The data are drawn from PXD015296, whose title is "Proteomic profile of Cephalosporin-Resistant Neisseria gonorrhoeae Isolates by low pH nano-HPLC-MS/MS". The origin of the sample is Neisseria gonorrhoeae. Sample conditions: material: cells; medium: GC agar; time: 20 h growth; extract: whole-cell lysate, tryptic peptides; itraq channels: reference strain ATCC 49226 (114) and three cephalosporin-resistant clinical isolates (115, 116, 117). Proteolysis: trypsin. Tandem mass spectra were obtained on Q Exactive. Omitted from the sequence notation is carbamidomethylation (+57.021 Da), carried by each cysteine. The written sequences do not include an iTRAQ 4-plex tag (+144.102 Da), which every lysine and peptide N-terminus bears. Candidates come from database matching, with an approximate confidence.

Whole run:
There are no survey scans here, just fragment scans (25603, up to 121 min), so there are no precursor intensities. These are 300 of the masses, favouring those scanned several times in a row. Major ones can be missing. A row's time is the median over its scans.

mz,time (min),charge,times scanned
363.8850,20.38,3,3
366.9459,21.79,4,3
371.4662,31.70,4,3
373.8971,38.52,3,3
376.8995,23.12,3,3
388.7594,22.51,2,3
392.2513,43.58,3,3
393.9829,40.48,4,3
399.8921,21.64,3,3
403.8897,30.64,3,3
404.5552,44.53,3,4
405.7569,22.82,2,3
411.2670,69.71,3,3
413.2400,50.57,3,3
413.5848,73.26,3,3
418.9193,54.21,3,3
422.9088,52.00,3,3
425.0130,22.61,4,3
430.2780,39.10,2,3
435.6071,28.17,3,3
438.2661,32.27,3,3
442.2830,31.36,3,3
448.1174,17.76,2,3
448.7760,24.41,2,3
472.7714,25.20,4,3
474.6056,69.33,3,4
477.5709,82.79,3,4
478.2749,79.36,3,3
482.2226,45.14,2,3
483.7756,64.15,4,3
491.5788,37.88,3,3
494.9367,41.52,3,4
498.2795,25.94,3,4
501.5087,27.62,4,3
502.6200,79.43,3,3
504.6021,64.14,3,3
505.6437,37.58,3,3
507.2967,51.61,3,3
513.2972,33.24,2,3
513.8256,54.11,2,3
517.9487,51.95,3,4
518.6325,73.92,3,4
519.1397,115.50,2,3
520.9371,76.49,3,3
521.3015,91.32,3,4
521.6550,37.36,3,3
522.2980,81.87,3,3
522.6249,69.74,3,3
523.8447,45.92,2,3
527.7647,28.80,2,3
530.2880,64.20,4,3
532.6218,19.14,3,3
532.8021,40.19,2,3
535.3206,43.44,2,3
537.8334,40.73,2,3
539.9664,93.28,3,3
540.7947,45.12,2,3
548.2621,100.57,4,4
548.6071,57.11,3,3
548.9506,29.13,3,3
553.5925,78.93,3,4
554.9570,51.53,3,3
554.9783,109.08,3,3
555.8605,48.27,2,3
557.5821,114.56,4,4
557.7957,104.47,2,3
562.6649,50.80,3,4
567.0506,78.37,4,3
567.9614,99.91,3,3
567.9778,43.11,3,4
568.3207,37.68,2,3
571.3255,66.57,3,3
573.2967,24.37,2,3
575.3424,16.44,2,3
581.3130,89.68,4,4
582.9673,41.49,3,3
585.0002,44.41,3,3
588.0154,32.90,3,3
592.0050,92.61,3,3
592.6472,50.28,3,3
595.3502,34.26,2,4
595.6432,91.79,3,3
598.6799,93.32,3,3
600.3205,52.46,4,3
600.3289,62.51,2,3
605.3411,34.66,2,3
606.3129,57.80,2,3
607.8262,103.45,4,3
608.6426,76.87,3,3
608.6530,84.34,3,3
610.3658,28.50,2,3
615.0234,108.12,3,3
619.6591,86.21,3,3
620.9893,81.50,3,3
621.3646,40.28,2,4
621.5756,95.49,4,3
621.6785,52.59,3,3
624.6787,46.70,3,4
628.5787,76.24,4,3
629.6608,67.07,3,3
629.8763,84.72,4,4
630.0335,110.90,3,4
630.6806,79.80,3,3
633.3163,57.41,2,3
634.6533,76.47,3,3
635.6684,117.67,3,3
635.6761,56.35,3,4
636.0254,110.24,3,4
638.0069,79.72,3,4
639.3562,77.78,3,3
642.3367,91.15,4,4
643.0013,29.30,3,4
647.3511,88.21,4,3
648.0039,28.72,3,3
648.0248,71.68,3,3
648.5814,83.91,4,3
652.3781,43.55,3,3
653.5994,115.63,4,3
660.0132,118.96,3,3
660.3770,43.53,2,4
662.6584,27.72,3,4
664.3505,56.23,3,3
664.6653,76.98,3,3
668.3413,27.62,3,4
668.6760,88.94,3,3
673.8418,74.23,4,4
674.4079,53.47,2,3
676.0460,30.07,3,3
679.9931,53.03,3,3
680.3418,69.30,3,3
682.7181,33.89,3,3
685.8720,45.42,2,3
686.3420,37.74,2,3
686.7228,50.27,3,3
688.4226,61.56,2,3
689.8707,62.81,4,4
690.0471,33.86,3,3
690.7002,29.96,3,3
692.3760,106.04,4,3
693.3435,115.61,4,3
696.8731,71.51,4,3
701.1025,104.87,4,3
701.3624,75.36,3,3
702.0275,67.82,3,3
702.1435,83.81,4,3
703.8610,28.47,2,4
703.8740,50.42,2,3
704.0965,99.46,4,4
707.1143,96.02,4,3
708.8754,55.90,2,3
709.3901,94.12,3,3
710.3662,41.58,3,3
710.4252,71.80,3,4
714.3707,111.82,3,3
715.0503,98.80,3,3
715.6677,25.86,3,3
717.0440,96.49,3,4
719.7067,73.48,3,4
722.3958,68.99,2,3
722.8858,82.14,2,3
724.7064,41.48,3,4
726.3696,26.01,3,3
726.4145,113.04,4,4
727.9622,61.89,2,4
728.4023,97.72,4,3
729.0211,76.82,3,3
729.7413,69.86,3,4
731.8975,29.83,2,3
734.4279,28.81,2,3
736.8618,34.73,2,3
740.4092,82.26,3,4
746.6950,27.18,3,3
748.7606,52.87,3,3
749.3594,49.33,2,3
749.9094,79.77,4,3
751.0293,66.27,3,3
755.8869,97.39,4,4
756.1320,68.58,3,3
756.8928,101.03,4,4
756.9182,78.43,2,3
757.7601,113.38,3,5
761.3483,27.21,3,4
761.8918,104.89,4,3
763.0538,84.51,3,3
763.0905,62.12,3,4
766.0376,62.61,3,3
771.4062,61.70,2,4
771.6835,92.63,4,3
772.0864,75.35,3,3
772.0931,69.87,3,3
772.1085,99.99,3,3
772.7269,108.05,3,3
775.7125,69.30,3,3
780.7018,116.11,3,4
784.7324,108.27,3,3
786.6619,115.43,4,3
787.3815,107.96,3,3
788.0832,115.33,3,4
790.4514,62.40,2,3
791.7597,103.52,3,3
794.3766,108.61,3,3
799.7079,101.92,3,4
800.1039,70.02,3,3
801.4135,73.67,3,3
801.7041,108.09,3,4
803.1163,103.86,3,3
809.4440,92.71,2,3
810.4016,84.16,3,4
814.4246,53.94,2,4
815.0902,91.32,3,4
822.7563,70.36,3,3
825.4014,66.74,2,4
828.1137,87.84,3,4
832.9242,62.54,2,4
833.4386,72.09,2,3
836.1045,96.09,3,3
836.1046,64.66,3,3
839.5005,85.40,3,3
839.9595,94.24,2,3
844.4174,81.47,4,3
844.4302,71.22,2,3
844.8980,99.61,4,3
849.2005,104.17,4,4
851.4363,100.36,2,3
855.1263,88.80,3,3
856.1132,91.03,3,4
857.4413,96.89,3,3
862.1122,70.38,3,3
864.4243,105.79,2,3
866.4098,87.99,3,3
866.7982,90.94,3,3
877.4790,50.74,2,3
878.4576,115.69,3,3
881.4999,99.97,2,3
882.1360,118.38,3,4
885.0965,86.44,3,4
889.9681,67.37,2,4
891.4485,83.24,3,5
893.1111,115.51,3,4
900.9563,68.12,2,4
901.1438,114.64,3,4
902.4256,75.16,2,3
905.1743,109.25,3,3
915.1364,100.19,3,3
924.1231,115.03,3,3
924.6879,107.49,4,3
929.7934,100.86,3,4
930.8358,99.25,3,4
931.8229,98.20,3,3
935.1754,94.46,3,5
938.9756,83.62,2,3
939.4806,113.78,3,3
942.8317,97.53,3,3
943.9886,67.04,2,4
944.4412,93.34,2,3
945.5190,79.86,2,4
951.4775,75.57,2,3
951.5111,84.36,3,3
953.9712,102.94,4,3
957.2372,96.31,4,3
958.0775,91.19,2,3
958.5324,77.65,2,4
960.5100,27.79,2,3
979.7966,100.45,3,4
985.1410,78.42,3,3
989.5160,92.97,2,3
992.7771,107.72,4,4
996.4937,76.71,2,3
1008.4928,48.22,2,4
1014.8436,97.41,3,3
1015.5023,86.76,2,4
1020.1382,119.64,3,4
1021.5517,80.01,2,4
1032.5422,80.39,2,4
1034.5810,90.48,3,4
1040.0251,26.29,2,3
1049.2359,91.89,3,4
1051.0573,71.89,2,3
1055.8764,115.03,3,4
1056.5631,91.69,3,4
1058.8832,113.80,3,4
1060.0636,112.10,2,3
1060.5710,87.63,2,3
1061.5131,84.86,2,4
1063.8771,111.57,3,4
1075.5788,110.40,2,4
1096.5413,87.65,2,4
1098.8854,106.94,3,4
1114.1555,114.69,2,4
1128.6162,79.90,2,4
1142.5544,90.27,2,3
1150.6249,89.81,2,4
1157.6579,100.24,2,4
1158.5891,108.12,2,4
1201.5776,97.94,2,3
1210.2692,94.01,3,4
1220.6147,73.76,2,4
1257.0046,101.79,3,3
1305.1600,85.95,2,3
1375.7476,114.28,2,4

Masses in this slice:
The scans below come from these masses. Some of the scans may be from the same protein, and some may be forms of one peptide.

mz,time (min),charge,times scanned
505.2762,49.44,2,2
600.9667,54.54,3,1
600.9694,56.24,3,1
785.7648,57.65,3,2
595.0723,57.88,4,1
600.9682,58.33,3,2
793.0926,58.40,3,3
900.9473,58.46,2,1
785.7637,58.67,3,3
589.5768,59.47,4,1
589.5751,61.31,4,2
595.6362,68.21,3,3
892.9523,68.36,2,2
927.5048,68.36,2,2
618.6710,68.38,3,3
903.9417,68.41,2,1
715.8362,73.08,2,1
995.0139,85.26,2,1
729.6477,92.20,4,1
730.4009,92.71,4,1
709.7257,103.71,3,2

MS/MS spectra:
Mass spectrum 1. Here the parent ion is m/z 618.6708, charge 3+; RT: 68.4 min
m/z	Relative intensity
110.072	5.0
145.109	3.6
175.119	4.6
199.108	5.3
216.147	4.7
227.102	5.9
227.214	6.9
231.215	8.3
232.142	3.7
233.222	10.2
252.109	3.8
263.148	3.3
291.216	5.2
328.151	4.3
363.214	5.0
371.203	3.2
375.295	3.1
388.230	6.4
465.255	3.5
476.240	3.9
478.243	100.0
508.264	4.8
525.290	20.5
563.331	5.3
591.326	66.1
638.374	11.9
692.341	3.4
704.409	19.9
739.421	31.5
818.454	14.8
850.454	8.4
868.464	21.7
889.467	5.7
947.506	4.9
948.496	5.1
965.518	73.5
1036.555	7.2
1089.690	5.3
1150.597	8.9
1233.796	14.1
Annotation:
110.072 → immonium H
145.109 → intact tag
175.119 → y1
199.108 → int PE-CO
216.147 → b1
227.102 → int PE
252.109 → int HN
263.148 → y4++
328.151 → int PET
363.214 → b2
371.203 → y3-NH3
388.230 → y3
478.243 → b3
508.264 → y4-NH3
525.290 → y4
563.331 → a4
591.326 → b4
638.374 → y5
692.341 → int PETLHN
704.409 → b5
739.421 → y6
818.454 → b6
850.454 → y7-H2O
868.464 → y7
947.506 → y8-H2O
948.496 → y8-NH3
965.518 → y8
1036.555 → y9
1150.597 → y10
Top hit: AFDIINAPETLHNVR [99%]

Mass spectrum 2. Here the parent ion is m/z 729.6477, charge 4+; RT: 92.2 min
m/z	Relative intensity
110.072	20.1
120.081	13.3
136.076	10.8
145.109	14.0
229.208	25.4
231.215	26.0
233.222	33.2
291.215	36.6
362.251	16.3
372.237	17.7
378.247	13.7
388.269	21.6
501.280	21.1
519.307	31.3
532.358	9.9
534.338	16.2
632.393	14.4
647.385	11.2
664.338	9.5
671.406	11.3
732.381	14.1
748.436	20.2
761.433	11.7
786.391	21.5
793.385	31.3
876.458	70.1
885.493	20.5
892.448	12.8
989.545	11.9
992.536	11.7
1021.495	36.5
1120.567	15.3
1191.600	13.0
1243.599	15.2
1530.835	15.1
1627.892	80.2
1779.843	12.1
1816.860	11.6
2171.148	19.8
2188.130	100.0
Annotation:
110.072 → immonium H
120.081 → immonium F
136.076 → immonium Y
145.109 → intact tag
291.215 → y1
372.237 → b3
378.247 → y2
519.307 → b4
534.338 → y4
632.393 → b5
671.406 → y5
761.433 → b6
876.458 → b7
989.545 → b8
992.536 → y8
1530.835 → y14
1627.892 → y15
Top hit: GAVFIEDLAEVPPGATLVYSAHGVSK [99%]
Probably mixed in: AVGEYEVEVALHTDAVAK [z=3] - y2 362.251, b4 501.280, y4 532.358, y5 647.385, y6 748.436, b6 793.385, y7 885.493, b8 1021.495, b9 1120.567, b10 1191.600

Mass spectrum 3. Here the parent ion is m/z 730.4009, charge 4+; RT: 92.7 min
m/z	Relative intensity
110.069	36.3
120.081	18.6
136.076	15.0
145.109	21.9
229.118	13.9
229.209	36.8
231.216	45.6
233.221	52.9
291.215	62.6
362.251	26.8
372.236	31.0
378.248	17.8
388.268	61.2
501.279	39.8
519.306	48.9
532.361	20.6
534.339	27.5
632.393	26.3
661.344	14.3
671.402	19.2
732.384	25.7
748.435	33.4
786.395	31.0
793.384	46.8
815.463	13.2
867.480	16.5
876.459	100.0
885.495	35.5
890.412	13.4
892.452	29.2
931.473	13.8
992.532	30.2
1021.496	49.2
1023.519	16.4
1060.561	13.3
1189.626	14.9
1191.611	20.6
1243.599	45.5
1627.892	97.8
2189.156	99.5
Annotation:
110.069 → immonium H
120.081 → immonium F
136.076 → immonium Y
145.109 → intact tag
229.118 → int DL
291.215 → y1
372.236 → b3
378.248 → y2
519.306 → b4
534.339 → y4
632.393 → b5
671.402 → y5
876.459 → b7
992.532 → y8
1189.626 → b10
1191.611 → b22++
1627.892 → y15
Top hit: GAVFIEDLAEVPPGATLVYSAHGVSK as its M+3 isotope [90%]

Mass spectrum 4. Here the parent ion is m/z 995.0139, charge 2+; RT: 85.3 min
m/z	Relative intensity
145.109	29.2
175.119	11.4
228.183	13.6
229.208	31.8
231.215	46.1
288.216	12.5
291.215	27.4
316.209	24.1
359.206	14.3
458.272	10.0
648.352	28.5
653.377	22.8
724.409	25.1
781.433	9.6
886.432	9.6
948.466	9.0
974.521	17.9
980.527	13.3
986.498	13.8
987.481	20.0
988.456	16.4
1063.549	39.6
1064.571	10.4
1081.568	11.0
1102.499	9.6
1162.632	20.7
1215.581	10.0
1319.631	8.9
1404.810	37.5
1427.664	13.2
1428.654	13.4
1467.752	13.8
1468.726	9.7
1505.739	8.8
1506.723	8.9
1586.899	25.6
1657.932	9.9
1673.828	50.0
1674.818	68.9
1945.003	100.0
Annotation: none
Top hit: no reliable match

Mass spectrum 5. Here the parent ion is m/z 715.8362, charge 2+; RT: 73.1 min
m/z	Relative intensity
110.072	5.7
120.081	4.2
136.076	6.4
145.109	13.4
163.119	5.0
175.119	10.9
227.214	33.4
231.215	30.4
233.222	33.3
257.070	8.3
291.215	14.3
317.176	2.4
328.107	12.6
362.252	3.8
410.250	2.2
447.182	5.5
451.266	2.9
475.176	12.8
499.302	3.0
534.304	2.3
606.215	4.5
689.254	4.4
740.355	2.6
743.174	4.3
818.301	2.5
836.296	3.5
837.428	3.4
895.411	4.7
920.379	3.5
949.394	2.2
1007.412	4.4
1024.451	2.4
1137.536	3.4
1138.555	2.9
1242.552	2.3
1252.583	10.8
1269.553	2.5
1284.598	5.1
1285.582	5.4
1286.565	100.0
Annotation: none
Top hit: not identified

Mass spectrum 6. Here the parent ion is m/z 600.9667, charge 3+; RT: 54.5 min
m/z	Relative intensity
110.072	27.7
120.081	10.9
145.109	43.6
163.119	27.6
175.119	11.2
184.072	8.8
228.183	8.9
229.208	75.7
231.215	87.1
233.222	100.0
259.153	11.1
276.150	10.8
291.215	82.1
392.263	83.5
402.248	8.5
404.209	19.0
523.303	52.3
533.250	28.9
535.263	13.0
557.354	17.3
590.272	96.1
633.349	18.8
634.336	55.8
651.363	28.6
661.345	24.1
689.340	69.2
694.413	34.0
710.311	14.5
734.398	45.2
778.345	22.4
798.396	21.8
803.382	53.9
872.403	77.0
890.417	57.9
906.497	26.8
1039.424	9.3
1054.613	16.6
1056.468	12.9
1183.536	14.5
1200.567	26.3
Annotation:
145.109 → intact tag
276.150 → b1
291.215 → y1
392.263 → y2
404.209 → b2
523.303 → y3
533.250 → b3
590.272 → b4
633.349 → y4-H2O
634.336 → y4-NH3
651.363 → y4
661.345 → a5
689.340 → b5
734.398 → y5-CH4SO
798.396 → y5
803.382 → b6
872.403 → b7-H2O
890.417 → b7
Top hit: MQEGVNSLM(+15.99)QMTK [99%]

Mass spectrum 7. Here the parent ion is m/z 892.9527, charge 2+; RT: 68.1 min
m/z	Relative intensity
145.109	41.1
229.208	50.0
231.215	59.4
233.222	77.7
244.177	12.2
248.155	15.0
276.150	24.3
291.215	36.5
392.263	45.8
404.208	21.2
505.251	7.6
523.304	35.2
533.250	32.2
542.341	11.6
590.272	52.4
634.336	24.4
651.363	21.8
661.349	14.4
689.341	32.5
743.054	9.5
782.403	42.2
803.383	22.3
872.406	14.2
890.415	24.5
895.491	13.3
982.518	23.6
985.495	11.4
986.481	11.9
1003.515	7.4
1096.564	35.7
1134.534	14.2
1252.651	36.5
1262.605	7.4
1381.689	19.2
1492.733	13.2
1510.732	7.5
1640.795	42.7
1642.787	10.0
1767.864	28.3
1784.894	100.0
Against scan 6, this peptide measures about 15.99 Da lighter. Shared peaks include that scan's b4, b5, b6, b7, y1, y2, y3 and y4. Moved by the same mass: scan 6's y5 to 782.403.
Annotation:
145.109 → intact tag
248.155 → a1
276.150 → b1
291.215 → y1
392.263 → y2
404.208 → b2
505.251 → a3
523.304 → y3
533.250 → b3
590.272 → b4
634.336 → y4-NH3
651.363 → y4
661.349 → a5
689.341 → b5
782.403 → y5
803.383 → b6
872.406 → b7-H2O
890.415 → b7
895.491 → y6
982.518 → y7
985.495 → b8-H2O
986.481 → b8-NH3
1096.564 → y8
1134.534 → b9
1252.651 → y10
1262.605 → b10
1381.689 → y11
1492.733 → y12-NH3
1784.894 → prec
Top hit: MQEGVNSLMQMTK [99%]

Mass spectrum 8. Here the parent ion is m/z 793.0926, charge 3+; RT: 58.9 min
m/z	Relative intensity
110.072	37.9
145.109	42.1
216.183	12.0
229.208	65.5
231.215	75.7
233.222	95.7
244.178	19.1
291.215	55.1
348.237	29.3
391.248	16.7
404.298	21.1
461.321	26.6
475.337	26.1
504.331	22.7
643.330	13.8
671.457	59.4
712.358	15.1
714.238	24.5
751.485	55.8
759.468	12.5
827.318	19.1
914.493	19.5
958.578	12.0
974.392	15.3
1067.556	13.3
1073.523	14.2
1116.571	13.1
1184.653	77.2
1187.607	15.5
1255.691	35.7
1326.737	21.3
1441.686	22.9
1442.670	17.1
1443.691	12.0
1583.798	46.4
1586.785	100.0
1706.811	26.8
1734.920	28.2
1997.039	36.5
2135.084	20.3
Annotation:
110.072 → immonium H
145.109 → intact tag
216.183 → a1
244.178 → b1
291.215 → y1
348.237 → y2
461.321 → y3
643.330 → b4
671.457 → y5
712.358 → b5-H2O
914.493 → b7
1067.556 → y18++
1184.653 → y9
1255.691 → y10
1326.737 → y11
1441.686 → b12
1706.811 → b14
1734.920 → y15
1997.039 → y17
Top hit: VHFDSLAHAAPEHQPLLGK with a sodium ion in place of a proton (+21.982 Da); the site is not settled [90%]

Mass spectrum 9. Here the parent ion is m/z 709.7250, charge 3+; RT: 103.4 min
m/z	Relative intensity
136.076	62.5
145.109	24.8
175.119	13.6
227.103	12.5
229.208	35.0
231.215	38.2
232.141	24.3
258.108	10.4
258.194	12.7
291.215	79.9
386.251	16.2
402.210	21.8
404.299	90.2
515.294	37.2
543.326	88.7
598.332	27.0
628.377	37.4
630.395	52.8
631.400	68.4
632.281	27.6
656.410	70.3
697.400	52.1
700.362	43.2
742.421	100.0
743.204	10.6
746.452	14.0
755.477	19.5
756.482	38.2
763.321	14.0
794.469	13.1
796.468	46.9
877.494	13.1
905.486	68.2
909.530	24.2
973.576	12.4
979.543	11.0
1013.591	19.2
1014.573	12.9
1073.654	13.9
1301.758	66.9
Annotation:
136.076 → immonium Y
145.109 → intact tag
291.215 → y1
402.210 → b2
404.299 → y2
515.294 → b3
628.377 → b4
742.421 → b5
746.452 → y5
877.494 → a6
905.486 → b6
Top hit: QELLNYLAEYN(+0.98)NILK [65%]; or QELLNYLAEYNN(+0.98)ILK [35%]

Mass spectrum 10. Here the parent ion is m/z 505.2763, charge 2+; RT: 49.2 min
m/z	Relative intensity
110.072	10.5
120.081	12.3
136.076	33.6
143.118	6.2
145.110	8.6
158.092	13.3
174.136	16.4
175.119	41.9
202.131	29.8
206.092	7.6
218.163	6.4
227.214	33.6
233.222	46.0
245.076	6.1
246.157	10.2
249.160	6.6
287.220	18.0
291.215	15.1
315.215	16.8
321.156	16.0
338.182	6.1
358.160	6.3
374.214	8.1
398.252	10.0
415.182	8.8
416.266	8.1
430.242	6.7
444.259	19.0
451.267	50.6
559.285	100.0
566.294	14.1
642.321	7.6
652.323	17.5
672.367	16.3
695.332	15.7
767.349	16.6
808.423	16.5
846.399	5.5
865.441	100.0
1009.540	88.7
Annotation:
136.076 → immonium Y
145.110 → intact tag
158.092 → y1-NH3
174.136 → a1
175.119 → y1
202.131 → b1
245.076 → int ED
287.220 → a2
315.215 → b2
321.156 → y2-NH3
338.182 → y2
358.160 → int IED
416.266 → a3
444.259 → b3
451.267 → y3
559.285 → b4
566.294 → y4
672.367 → b5
695.332 → y5
808.423 → y6
1009.540 → prec
Top hit: GIEDLYR [99%]

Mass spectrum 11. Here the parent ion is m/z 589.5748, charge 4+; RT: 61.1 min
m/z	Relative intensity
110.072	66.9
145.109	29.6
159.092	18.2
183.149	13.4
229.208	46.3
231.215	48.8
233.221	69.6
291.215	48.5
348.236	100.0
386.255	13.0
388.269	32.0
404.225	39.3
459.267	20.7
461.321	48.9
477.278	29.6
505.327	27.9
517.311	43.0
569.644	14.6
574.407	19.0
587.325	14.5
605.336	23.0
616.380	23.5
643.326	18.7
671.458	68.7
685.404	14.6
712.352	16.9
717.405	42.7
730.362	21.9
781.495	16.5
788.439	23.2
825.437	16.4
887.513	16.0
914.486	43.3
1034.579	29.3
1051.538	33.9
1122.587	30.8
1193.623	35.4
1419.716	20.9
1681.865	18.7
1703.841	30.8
Compared with scan 8, the neutral mass is about 21.99 Da lighter. The peaks in common include scan 8's b4, b7, y1, y2, y3 and y5. Shifted by that mass: scan 8's b12 to 1419.716.
Annotation:
110.072 → immonium H
145.109 → intact tag
291.215 → y1
348.236 → y2
461.321 → y3
574.407 → y4
643.326 → b4
671.458 → y5
712.352 → b5-H2O
730.362 → b5
825.437 → b6-H2O
914.486 → b7
1051.538 → b8
1122.587 → b9
1193.623 → b10
1419.716 → b12
Top hit: VHFDSLAHAAPEHQPLLGK [99%]

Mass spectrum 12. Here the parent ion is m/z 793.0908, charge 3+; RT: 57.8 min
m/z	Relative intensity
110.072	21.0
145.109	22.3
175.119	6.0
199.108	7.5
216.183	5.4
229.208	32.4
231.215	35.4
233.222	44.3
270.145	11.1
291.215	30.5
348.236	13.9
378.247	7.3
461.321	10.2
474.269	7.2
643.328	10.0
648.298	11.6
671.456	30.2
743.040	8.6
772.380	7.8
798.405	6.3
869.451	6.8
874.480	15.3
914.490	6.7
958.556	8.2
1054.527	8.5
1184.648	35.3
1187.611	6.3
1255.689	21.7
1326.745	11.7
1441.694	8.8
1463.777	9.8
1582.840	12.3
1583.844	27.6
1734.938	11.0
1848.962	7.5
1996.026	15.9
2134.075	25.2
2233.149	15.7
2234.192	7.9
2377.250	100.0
The same precursor as scan 8. The peaks in common include that scan's y1, y2, y3, y5, y9, y10, y11 and y15.
Annotation:
110.072 → immonium H
145.109 → intact tag
216.183 → a1
291.215 → y1
348.236 → y2
461.321 → y3
643.328 → b4
671.456 → y5
914.490 → b7
1184.648 → y9
1255.689 → y10
1326.745 → y11
1441.694 → b12
1463.777 → y12
1734.938 → y15
2134.075 → y18
2377.250 → prec
Top hit: VHFDSLAHAAPEHQPLLGK, carrying a sodium ion in place of a proton (+21.982 Da) at an undetermined site [90%]

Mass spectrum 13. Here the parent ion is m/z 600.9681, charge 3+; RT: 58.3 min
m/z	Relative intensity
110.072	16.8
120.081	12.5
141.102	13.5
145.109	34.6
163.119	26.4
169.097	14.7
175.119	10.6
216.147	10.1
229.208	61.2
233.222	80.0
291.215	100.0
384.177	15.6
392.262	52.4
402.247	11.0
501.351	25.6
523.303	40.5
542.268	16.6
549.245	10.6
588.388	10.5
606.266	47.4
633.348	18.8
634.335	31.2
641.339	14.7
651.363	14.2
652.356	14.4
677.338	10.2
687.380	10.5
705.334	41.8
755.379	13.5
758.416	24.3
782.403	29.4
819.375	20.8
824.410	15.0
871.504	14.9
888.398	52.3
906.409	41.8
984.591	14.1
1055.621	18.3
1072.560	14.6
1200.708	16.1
Same precursor as scan 6, but 4 min later. A modification may sit on another residue here, which would move the fragments between the two sites. The peaks in common include scan 6's y1, y2, y3 and y4.
Annotation:
145.109 → intact tag
291.215 → y1
392.262 → y2
523.303 → y3
542.268 → b4-CH4SO
549.245 → b3
606.266 → b4
633.348 → y4-H2O
634.335 → y4-NH3
641.339 → b5-CH4SO
651.363 → y4
677.338 → a5
705.334 → b5
755.379 → y12++
782.403 → y5
819.375 → b6
888.398 → b7-H2O
906.409 → b7
Top hit: M(+15.99)QEGVNSLMQMTK [99%]

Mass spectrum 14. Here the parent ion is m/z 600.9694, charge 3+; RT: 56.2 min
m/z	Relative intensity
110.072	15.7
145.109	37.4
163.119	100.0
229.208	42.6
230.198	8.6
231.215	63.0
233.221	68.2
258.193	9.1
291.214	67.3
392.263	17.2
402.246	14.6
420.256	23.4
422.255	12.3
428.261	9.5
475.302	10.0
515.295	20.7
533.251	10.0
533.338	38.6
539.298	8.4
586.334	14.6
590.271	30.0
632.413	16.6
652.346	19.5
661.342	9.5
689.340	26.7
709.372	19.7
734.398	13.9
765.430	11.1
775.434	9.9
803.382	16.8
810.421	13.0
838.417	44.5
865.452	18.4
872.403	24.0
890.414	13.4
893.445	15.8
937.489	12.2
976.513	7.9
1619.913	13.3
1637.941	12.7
The same precursor as scan 6, but 2 min later. A modification may sit on another residue here, which would move the fragments between the two sites. Recurring here: that scan's b3, b4, b5, b6, b7, y1 and y2.
Annotation:
145.109 → intact tag
291.214 → y1
392.263 → y2
475.302 → y3-CH4SO
533.251 → b3
539.298 → y3
590.271 → b4
661.342 → a5
689.340 → b5
734.398 → y5-CH4SO
803.382 → b6
872.403 → b7-H2O
890.414 → b7
Top hit: MQEGVNSLMQM(+15.99)TK [95%]; or MQEGVNSLM(+15.99)QMTK [5%]
Probably mixed in: QLEHGEVVTELMK [z=3] - y2 422.255, b3 515.295, b5 709.372, y5 765.430, b6 838.417, b7 937.489

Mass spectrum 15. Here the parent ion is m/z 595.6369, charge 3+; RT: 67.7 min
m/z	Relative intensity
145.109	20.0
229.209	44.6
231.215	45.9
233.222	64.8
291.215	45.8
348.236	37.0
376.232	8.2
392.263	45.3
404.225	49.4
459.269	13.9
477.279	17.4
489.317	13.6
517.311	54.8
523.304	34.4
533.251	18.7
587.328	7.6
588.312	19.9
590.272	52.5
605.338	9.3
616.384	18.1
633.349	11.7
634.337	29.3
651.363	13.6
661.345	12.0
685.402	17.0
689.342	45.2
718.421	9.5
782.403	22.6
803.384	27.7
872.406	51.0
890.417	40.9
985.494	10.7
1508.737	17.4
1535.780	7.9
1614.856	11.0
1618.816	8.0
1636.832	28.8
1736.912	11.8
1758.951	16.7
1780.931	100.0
The same neutral mass as scan 7, at another charge and at about the same time. Shared peaks include that scan's b5, b6, b7, y1, y2, y3, y4 and y5.
Annotation:
145.109 → intact tag
291.215 → y1
392.263 → y2
523.304 → y3
533.251 → b3
590.272 → b4
633.349 → y4-H2O
634.337 → y4-NH3
651.363 → y4
661.345 → a5
689.342 → b5
782.403 → y5
803.384 → b6
872.406 → b7-H2O
890.417 → b7
985.494 → b8-H2O
Top hit: MQEGVNSLMQMTK [99%]

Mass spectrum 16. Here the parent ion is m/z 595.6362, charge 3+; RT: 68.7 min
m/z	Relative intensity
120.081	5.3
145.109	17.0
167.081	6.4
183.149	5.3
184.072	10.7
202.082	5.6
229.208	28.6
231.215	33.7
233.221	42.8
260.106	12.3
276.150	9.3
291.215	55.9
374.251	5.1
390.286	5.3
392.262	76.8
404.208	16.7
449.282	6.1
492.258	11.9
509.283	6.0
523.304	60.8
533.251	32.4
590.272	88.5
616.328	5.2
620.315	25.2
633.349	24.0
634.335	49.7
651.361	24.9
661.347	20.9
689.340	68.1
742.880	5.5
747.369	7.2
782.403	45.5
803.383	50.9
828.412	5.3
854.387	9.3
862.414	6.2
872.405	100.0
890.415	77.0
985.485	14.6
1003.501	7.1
The same precursor as scan 15. Shared peaks include that scan's b5, b6, b7, y1, y2, y3, y4 and y5.
Annotation:
145.109 → intact tag
184.072 → int NS-H2O
202.082 → int NS
260.106 → int MQ
276.150 → b1
291.215 → y1
374.251 → y2-H2O
392.262 → y2
404.208 → b2
523.304 → y3
533.251 → b3
590.272 → b4
633.349 → y4-H2O
634.335 → y4-NH3
651.361 → y4
661.347 → a5
689.340 → b5
782.403 → y5
803.383 → b6
872.405 → b7-H2O
890.415 → b7
985.485 → b8-H2O
1003.501 → b8
Top hit: MQEGVNSLMQMTK [99%]

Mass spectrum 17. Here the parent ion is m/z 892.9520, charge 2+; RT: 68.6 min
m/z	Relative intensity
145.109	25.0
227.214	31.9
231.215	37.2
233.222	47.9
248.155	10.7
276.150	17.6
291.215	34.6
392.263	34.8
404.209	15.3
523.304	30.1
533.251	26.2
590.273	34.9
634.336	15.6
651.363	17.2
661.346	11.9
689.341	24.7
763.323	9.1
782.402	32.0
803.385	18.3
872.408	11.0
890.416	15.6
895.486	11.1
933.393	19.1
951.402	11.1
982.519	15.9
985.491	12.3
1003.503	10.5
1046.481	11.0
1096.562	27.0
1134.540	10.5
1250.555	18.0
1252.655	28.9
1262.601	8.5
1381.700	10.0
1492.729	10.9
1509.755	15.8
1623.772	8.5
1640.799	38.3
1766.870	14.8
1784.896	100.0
Same neutral mass as scan 15, in a different charge state. Recurring here: that scan's b5, b6, b7, y1, y2, y3, y4 and y5.
Annotation:
145.109 → intact tag
248.155 → a1
276.150 → b1
291.215 → y1
392.263 → y2
404.209 → b2
523.304 → y3
533.251 → b3
590.273 → b4
634.336 → y4-NH3
651.363 → y4
661.346 → a5
689.341 → b5
782.402 → y5
803.385 → b6
872.408 → b7-H2O
890.416 → b7
895.486 → y6
982.519 → y7
985.491 → b8-H2O
1003.503 → b8
1096.562 → y8
1134.540 → b9
1252.655 → y10
1262.601 → b10
1381.700 → y11
1492.729 → y12-NH3
1509.755 → y12
1784.896 → prec
Top hit: MQEGVNSLMQMTK [99%]

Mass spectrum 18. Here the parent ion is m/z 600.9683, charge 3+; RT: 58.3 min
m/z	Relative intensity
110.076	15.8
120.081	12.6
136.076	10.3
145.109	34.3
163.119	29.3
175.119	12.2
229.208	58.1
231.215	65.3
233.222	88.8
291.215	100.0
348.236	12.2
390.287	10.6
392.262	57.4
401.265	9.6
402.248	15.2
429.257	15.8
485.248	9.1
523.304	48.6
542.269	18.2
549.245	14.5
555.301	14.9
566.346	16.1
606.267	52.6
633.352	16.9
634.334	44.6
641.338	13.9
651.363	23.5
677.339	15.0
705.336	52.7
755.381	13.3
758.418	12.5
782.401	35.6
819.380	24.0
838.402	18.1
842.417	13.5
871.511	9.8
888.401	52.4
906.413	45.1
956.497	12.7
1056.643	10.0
Same precursor as scan 13 and at about the same time. The peaks in common include scan 13's b6, b7, y1, y2, y3, y4, y5 and y12++.
Annotation:
145.109 → intact tag
291.215 → y1
392.262 → y2
485.248 → b3-CH4SO
523.304 → y3
542.269 → b4-CH4SO
549.245 → b3
606.267 → b4
633.352 → y4-H2O
634.334 → y4-NH3
641.338 → b5-CH4SO
651.363 → y4
677.339 → a5
705.336 → b5
755.381 → y12++
782.401 → y5
819.380 → b6
842.417 → b7-CH4SO
888.401 → b7-H2O
906.413 → b7
Top hit: M(+15.99)QEGVNSLMQMTK [99%]

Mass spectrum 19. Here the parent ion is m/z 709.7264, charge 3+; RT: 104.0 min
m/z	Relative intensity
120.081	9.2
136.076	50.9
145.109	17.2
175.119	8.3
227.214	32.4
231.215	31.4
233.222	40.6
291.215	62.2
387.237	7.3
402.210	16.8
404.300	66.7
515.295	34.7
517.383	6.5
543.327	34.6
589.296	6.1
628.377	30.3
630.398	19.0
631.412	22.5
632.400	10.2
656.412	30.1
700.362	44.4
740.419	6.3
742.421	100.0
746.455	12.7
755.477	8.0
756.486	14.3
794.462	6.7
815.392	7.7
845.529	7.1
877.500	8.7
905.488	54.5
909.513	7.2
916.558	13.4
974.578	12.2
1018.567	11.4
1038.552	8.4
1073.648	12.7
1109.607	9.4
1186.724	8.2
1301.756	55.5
Annotation:
136.076 → immonium Y
145.109 → intact tag
291.215 → y1
402.210 → b2
404.300 → y2
515.295 → b3
517.383 → y3
628.377 → b4
742.421 → b5
746.455 → y5
905.488 → b6
909.513 → y6
1018.567 → b7
1038.552 → y7
1109.607 → y8
Top hit: QELLNYLAEYNN(+0.98)ILK [80%]; or QELLNYLAEYN(+0.98)NILK [15%]

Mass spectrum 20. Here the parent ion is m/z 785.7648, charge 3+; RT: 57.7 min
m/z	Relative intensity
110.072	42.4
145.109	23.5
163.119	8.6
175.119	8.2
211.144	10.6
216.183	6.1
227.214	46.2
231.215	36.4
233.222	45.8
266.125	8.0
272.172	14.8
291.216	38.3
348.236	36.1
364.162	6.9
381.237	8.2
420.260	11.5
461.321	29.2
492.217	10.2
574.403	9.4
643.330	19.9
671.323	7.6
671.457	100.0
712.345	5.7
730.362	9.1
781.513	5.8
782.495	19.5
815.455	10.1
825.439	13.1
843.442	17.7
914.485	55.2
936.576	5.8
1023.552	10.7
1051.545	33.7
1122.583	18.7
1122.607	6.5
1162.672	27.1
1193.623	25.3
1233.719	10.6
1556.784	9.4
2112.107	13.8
The same neutral mass as scan 11, at another charge, but 3 min earlier. Shared peaks include that scan's b8, b9, b10, y1, y2, y3, y4 and y5.
Annotation:
110.072 → immonium H
145.109 → intact tag
211.144 → int PL
216.183 → a1
266.125 → int HQ
291.216 → y1
348.236 → y2
364.162 → int PEH
381.237 → b2
461.321 → y3
492.217 → int PEHQ
574.403 → y4
643.330 → b4
671.457 → y5
712.345 → b5-H2O
730.362 → b5
782.495 → y6-NH3
815.455 → a6
825.439 → b6-H2O
843.442 → b6
914.485 → b7
936.576 → y7
1023.552 → a8
1051.545 → b8
1122.583 → b9
1162.672 → y9
1193.623 → b10
1233.719 → y10
1556.784 → b13
2112.107 → y18
Top hit: VHFDSLAHAAPEHQPLLGK [99%]

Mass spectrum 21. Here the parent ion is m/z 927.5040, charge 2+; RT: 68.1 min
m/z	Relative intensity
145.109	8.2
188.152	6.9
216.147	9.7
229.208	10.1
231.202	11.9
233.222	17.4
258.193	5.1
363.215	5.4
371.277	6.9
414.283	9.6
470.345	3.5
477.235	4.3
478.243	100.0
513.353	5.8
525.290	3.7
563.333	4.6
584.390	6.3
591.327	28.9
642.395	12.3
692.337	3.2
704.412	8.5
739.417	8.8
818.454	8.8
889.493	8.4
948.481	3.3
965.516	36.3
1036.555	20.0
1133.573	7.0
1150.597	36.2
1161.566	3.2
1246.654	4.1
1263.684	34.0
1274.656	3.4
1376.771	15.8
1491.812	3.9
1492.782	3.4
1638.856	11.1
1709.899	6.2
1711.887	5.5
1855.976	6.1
The same neutral mass as scan 1, in a different charge state and at about the same time. Shared peaks include scan 1's b4, b5, b6, y4, y6, y8, y9 and y10.
Annotation:
145.109 → intact tag
188.152 → a1
216.147 → b1
363.215 → b2
478.243 → b3
525.290 → y4
563.333 → a4
591.327 → b4
692.337 → int PETLHN
704.412 → b5
739.417 → y6
818.454 → b6
889.493 → b7
965.516 → y8
1036.555 → y9
1133.573 → y10-NH3
1150.597 → y10
1246.654 → y11-NH3
1263.684 → y11
1376.771 → y12
1638.856 → y14
Top hit: AFDIINAPETLHNVR [99%]

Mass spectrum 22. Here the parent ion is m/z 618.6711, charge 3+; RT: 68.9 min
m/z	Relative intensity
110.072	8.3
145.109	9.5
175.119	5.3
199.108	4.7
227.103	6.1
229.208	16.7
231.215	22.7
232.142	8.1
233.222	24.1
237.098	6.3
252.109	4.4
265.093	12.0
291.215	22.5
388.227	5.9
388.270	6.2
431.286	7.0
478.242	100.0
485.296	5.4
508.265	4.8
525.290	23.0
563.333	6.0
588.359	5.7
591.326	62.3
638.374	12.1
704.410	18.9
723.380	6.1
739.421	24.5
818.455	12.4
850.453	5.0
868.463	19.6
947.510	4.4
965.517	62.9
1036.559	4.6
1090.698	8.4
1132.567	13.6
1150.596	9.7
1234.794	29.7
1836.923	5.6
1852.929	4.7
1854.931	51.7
The same precursor as scan 1. Shared peaks include scan 1's y3, y4, y5, y6, y7, y8, y9 and y10.
Annotation:
110.072 → immonium H
145.109 → intact tag
175.119 → y1
199.108 → int PE-CO
227.103 → int PE
252.109 → int HN
388.227 → y3
478.242 → b3
508.265 → y4-NH3
525.290 → y4
563.333 → a4
591.326 → b4
638.374 → y5
704.410 → b5
739.421 → y6
818.455 → b6
850.453 → y7-H2O
868.463 → y7
947.510 → y8-H2O
965.517 → y8
1036.559 → y9
1150.596 → y10
Top hit: AFDIINAPETLHNVR [99%]

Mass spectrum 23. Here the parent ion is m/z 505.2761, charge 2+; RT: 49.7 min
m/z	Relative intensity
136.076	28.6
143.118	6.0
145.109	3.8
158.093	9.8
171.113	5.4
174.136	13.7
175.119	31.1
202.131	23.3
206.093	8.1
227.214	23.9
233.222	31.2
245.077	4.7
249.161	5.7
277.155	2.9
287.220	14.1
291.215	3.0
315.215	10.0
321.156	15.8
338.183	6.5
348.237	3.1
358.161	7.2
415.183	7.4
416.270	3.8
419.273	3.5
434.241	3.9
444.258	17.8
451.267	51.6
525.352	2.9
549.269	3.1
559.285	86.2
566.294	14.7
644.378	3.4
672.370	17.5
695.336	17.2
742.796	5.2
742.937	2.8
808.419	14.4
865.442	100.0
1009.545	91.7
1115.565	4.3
Same precursor as scan 10. The peaks in common include scan 10's b4, b5, y1, y2, y3, y4, y5 and y6.
Annotation:
136.076 → immonium Y
145.109 → intact tag
158.093 → y1-NH3
174.136 → a1
175.119 → y1
202.131 → b1
245.077 → int ED
249.161 → int LY-CO
277.155 → int LY
287.220 → a2
315.215 → b2
321.156 → y2-NH3
338.183 → y2
358.161 → int IED
434.241 → y3-NH3
444.258 → b3
451.267 → y3
549.269 → y4-NH3
559.285 → b4
566.294 → y4
644.378 → a5
672.370 → b5
695.336 → y5
808.419 → y6
1009.545 → prec
Top hit: GIEDLYR [99%]

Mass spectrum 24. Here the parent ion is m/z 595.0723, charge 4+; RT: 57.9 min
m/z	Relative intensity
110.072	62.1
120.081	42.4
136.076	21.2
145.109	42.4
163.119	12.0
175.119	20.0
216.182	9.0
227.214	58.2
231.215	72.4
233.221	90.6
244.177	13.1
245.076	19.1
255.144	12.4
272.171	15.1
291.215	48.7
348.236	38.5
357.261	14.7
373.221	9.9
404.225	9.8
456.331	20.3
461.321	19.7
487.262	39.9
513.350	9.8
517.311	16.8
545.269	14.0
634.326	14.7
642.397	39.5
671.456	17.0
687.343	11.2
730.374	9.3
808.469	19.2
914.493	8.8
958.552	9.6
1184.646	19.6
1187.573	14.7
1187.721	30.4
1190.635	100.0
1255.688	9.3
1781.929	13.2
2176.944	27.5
The same neutral mass as scan 8, in a different charge state. Recurring here: that scan's b1, b7, y1, y2, y3, y5, y9 and y10.
Annotation:
110.072 → immonium H
120.081 → immonium F
145.109 → intact tag
216.182 → a1
244.177 → b1
291.215 → y1
348.236 → y2
461.321 → y3
671.456 → y5
914.493 → b7
1184.646 → y9
1255.688 → y10
Top hit: VHFDSLAHAAPEHQPLLGK with a sodium ion in place of a proton (+21.982 Da); the site is not settled [90%]

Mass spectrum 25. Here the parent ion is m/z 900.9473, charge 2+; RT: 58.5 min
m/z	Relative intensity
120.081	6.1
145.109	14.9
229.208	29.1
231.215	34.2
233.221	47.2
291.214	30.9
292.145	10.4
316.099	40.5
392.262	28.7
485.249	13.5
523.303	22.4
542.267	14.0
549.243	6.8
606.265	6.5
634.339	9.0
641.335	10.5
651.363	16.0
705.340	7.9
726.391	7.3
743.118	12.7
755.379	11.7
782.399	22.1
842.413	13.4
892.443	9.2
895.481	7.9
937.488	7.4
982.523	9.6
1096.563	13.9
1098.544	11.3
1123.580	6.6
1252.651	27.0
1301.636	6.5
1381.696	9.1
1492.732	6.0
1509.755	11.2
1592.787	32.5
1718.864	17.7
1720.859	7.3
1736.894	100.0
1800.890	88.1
Same neutral mass as scan 6, in a different charge state, but 4 min later. A modification may sit on another residue here, which would move the fragments between the two sites. The peaks in common include that scan's y1, y2, y3 and y4.
Annotation:
145.109 → intact tag
291.214 → y1
292.145 → b1
392.262 → y2
485.249 → b3-CH4SO
523.303 → y3
542.267 → b4-CH4SO
549.243 → b3
606.265 → b4
634.339 → y4-NH3
641.335 → b5-CH4SO
651.363 → y4
705.340 → b5
755.379 → y12++
782.399 → y5
842.413 → b7-CH4SO
892.443 → prec-NH3++
895.481 → y6
982.523 → y7
1096.563 → y8
1252.651 → y10
1381.696 → y11
1492.732 → y12-NH3
1509.755 → y12
1800.890 → prec
Top hit: M(+15.99)QEGVNSLMQMTK [99%]

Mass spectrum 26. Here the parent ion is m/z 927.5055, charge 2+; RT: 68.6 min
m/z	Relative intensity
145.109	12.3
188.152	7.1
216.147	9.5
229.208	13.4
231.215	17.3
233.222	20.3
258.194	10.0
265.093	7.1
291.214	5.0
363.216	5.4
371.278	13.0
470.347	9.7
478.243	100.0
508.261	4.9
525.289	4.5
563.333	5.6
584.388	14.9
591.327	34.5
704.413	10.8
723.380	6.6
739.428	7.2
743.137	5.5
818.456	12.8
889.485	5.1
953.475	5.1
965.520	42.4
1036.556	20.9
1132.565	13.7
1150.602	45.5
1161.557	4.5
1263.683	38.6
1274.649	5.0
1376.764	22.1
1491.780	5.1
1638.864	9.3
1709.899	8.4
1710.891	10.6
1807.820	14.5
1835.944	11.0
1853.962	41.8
The same precursor as scan 21. Shared peaks include that scan's y4, y6, y8, y9, y10, y11, y12 and y14.
Annotation:
145.109 → intact tag
188.152 → a1
216.147 → b1
363.216 → b2
478.243 → b3
508.261 → y4-NH3
525.289 → y4
563.333 → a4
591.327 → b4
704.413 → b5
739.428 → y6
818.456 → b6
889.485 → b7
965.520 → y8
1036.556 → y9
1150.602 → y10
1263.683 → y11
1376.764 → y12
1638.864 → y14
Top hit: AFDIINAPETLHNVR [99%]

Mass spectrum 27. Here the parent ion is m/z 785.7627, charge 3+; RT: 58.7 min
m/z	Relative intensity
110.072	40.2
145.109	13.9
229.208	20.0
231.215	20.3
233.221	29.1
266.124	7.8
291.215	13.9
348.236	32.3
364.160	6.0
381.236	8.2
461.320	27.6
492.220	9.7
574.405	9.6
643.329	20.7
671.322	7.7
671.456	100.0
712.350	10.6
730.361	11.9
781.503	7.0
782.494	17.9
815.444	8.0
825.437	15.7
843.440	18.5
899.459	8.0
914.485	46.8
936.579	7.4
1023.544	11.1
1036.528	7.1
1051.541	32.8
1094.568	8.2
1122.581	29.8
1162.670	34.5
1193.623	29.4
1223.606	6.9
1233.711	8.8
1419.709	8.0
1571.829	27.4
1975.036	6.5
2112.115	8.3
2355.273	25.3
The same neutral mass as scan 11, in a different charge state, but 2 min earlier. Shared peaks include that scan's b9, b10, b12, y1, y2, y3, y4 and y5.
Annotation:
110.072 → immonium H
145.109 → intact tag
266.124 → int HQ
291.215 → y1
348.236 → y2
364.160 → int PEH
381.236 → b2
461.320 → y3
492.220 → int PEHQ
574.405 → y4
643.329 → b4
671.456 → y5
712.350 → b5-H2O
730.361 → b5
782.494 → y6-NH3
825.437 → b6-H2O
843.440 → b6
914.485 → b7
936.579 → y7
1023.544 → a8
1051.541 → b8
1122.581 → b9
1162.670 → y9
1193.623 → b10
1233.711 → y10
1419.709 → b12
1975.036 → y17
2112.115 → y18
2355.273 → prec
Top hit: VHFDSLAHAAPEHQPLLGK [99%]

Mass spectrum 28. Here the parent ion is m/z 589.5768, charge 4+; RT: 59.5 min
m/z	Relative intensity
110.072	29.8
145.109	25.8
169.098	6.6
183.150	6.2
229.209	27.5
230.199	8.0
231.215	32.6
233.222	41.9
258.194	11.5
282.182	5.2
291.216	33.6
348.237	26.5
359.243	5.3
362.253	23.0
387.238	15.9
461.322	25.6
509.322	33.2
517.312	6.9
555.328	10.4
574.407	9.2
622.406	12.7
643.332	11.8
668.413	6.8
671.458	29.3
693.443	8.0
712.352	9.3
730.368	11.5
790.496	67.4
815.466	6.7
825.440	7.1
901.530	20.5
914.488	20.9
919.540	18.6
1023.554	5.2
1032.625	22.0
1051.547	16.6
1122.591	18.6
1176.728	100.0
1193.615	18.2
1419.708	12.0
Same neutral mass as scan 20, at another charge, but 2 min later. Shared peaks include scan 20's b8, b9, b10, y1, y2, y3, y4 and y5.
Annotation:
110.072 → immonium H
145.109 → intact tag
291.216 → y1
348.237 → y2
461.322 → y3
574.407 → y4
643.332 → b4
671.458 → y5
712.352 → b5-H2O
730.368 → b5
825.440 → b6-H2O
914.488 → b7
919.540 → y7-NH3
1023.554 → a8
1051.547 → b8
1122.591 → b9
1193.615 → b10
1419.708 → b12
Top hit: VHFDSLAHAAPEHQPLLGK [99%]

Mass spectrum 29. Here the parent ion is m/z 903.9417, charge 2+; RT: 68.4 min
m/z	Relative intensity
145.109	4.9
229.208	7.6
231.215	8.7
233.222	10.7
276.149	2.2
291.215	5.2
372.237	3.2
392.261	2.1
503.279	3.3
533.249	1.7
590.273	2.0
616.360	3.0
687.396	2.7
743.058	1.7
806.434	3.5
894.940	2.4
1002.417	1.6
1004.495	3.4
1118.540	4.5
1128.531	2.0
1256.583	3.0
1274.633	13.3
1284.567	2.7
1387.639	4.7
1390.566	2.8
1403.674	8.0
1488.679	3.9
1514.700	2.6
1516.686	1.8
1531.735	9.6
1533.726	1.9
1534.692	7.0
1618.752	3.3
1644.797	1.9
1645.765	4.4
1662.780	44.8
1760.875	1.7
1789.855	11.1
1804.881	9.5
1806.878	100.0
Annotation: none
Top hit: no reliable match

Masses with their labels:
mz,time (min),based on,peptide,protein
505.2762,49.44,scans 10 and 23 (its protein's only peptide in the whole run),GIEDLYR,DUF4868 domain-containing protein (A0AAQ1E490) (rests on one peptide)
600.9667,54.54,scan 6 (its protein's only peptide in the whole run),MQEGVNSLM(+15.99)QMTK,accD (rests on one peptide)
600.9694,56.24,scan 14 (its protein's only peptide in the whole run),MQEGVNSLMQM(+15.99)TK (site uncertain),accD (rests on one peptide)
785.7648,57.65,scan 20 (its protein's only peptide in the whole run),VHFDSLAHAAPEHQPLLGK,hitA (rests on one peptide)
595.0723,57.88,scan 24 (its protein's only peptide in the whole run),"VHFDSLAHAAPEHQPLLGK plus a sodium ion in place of a proton (+21.982 Da), site not determined",hitA (rests on one peptide)
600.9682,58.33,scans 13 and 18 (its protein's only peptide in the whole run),M(+15.99)QEGVNSLMQMTK,accD (rests on one peptide)
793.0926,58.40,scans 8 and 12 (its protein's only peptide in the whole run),VHFDSLAHAAPEHQPLLGK with a sodium ion in place of a proton (+21.982 Da) (unlocalised),hitA (rests on one peptide)
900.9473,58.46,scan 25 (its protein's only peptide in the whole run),M(+15.99)QEGVNSLMQMTK,accD (rests on one peptide)
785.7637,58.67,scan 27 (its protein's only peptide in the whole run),VHFDSLAHAAPEHQPLLGK,hitA (rests on one peptide)
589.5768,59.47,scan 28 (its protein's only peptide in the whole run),VHFDSLAHAAPEHQPLLGK,hitA (rests on one peptide)
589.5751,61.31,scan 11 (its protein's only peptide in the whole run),VHFDSLAHAAPEHQPLLGK,hitA (rests on one peptide)
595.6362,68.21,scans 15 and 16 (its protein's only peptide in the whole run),MQEGVNSLMQMTK,accD (rests on one peptide)
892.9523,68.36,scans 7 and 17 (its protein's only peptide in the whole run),MQEGVNSLMQMTK,accD (rests on one peptide)
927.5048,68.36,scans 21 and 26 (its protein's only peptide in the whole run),AFDIINAPETLHNVR,argD (rests on one peptide)
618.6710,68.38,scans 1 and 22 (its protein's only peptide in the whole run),AFDIINAPETLHNVR,argD (rests on one peptide)
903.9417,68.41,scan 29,no label,-
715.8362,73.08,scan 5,no label,-
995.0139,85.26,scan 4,no label,-
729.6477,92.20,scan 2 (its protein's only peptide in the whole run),GAVFIEDLAEVPPGATLVYSAHGVSK,ispH (rests on one peptide)
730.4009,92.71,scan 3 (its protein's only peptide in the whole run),GAVFIEDLAEVPPGATLVYSAHGVSK as its M+3 isotope,ispH (rests on one peptide)
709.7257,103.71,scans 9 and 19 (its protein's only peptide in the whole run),QELLNYLAEYNN(+0.98)ILK (site uncertain),DUF4868 domain-containing protein (A0AAQ1E490) (rests on one peptide)

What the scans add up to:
- Scans 9, 10, 19 and 23: 2 peptides of DUF4868 domain-containing protein (E8M63_02030, A0AAQ1E490). These scans cover residues 163-169 and 220-234 of its 279 residues.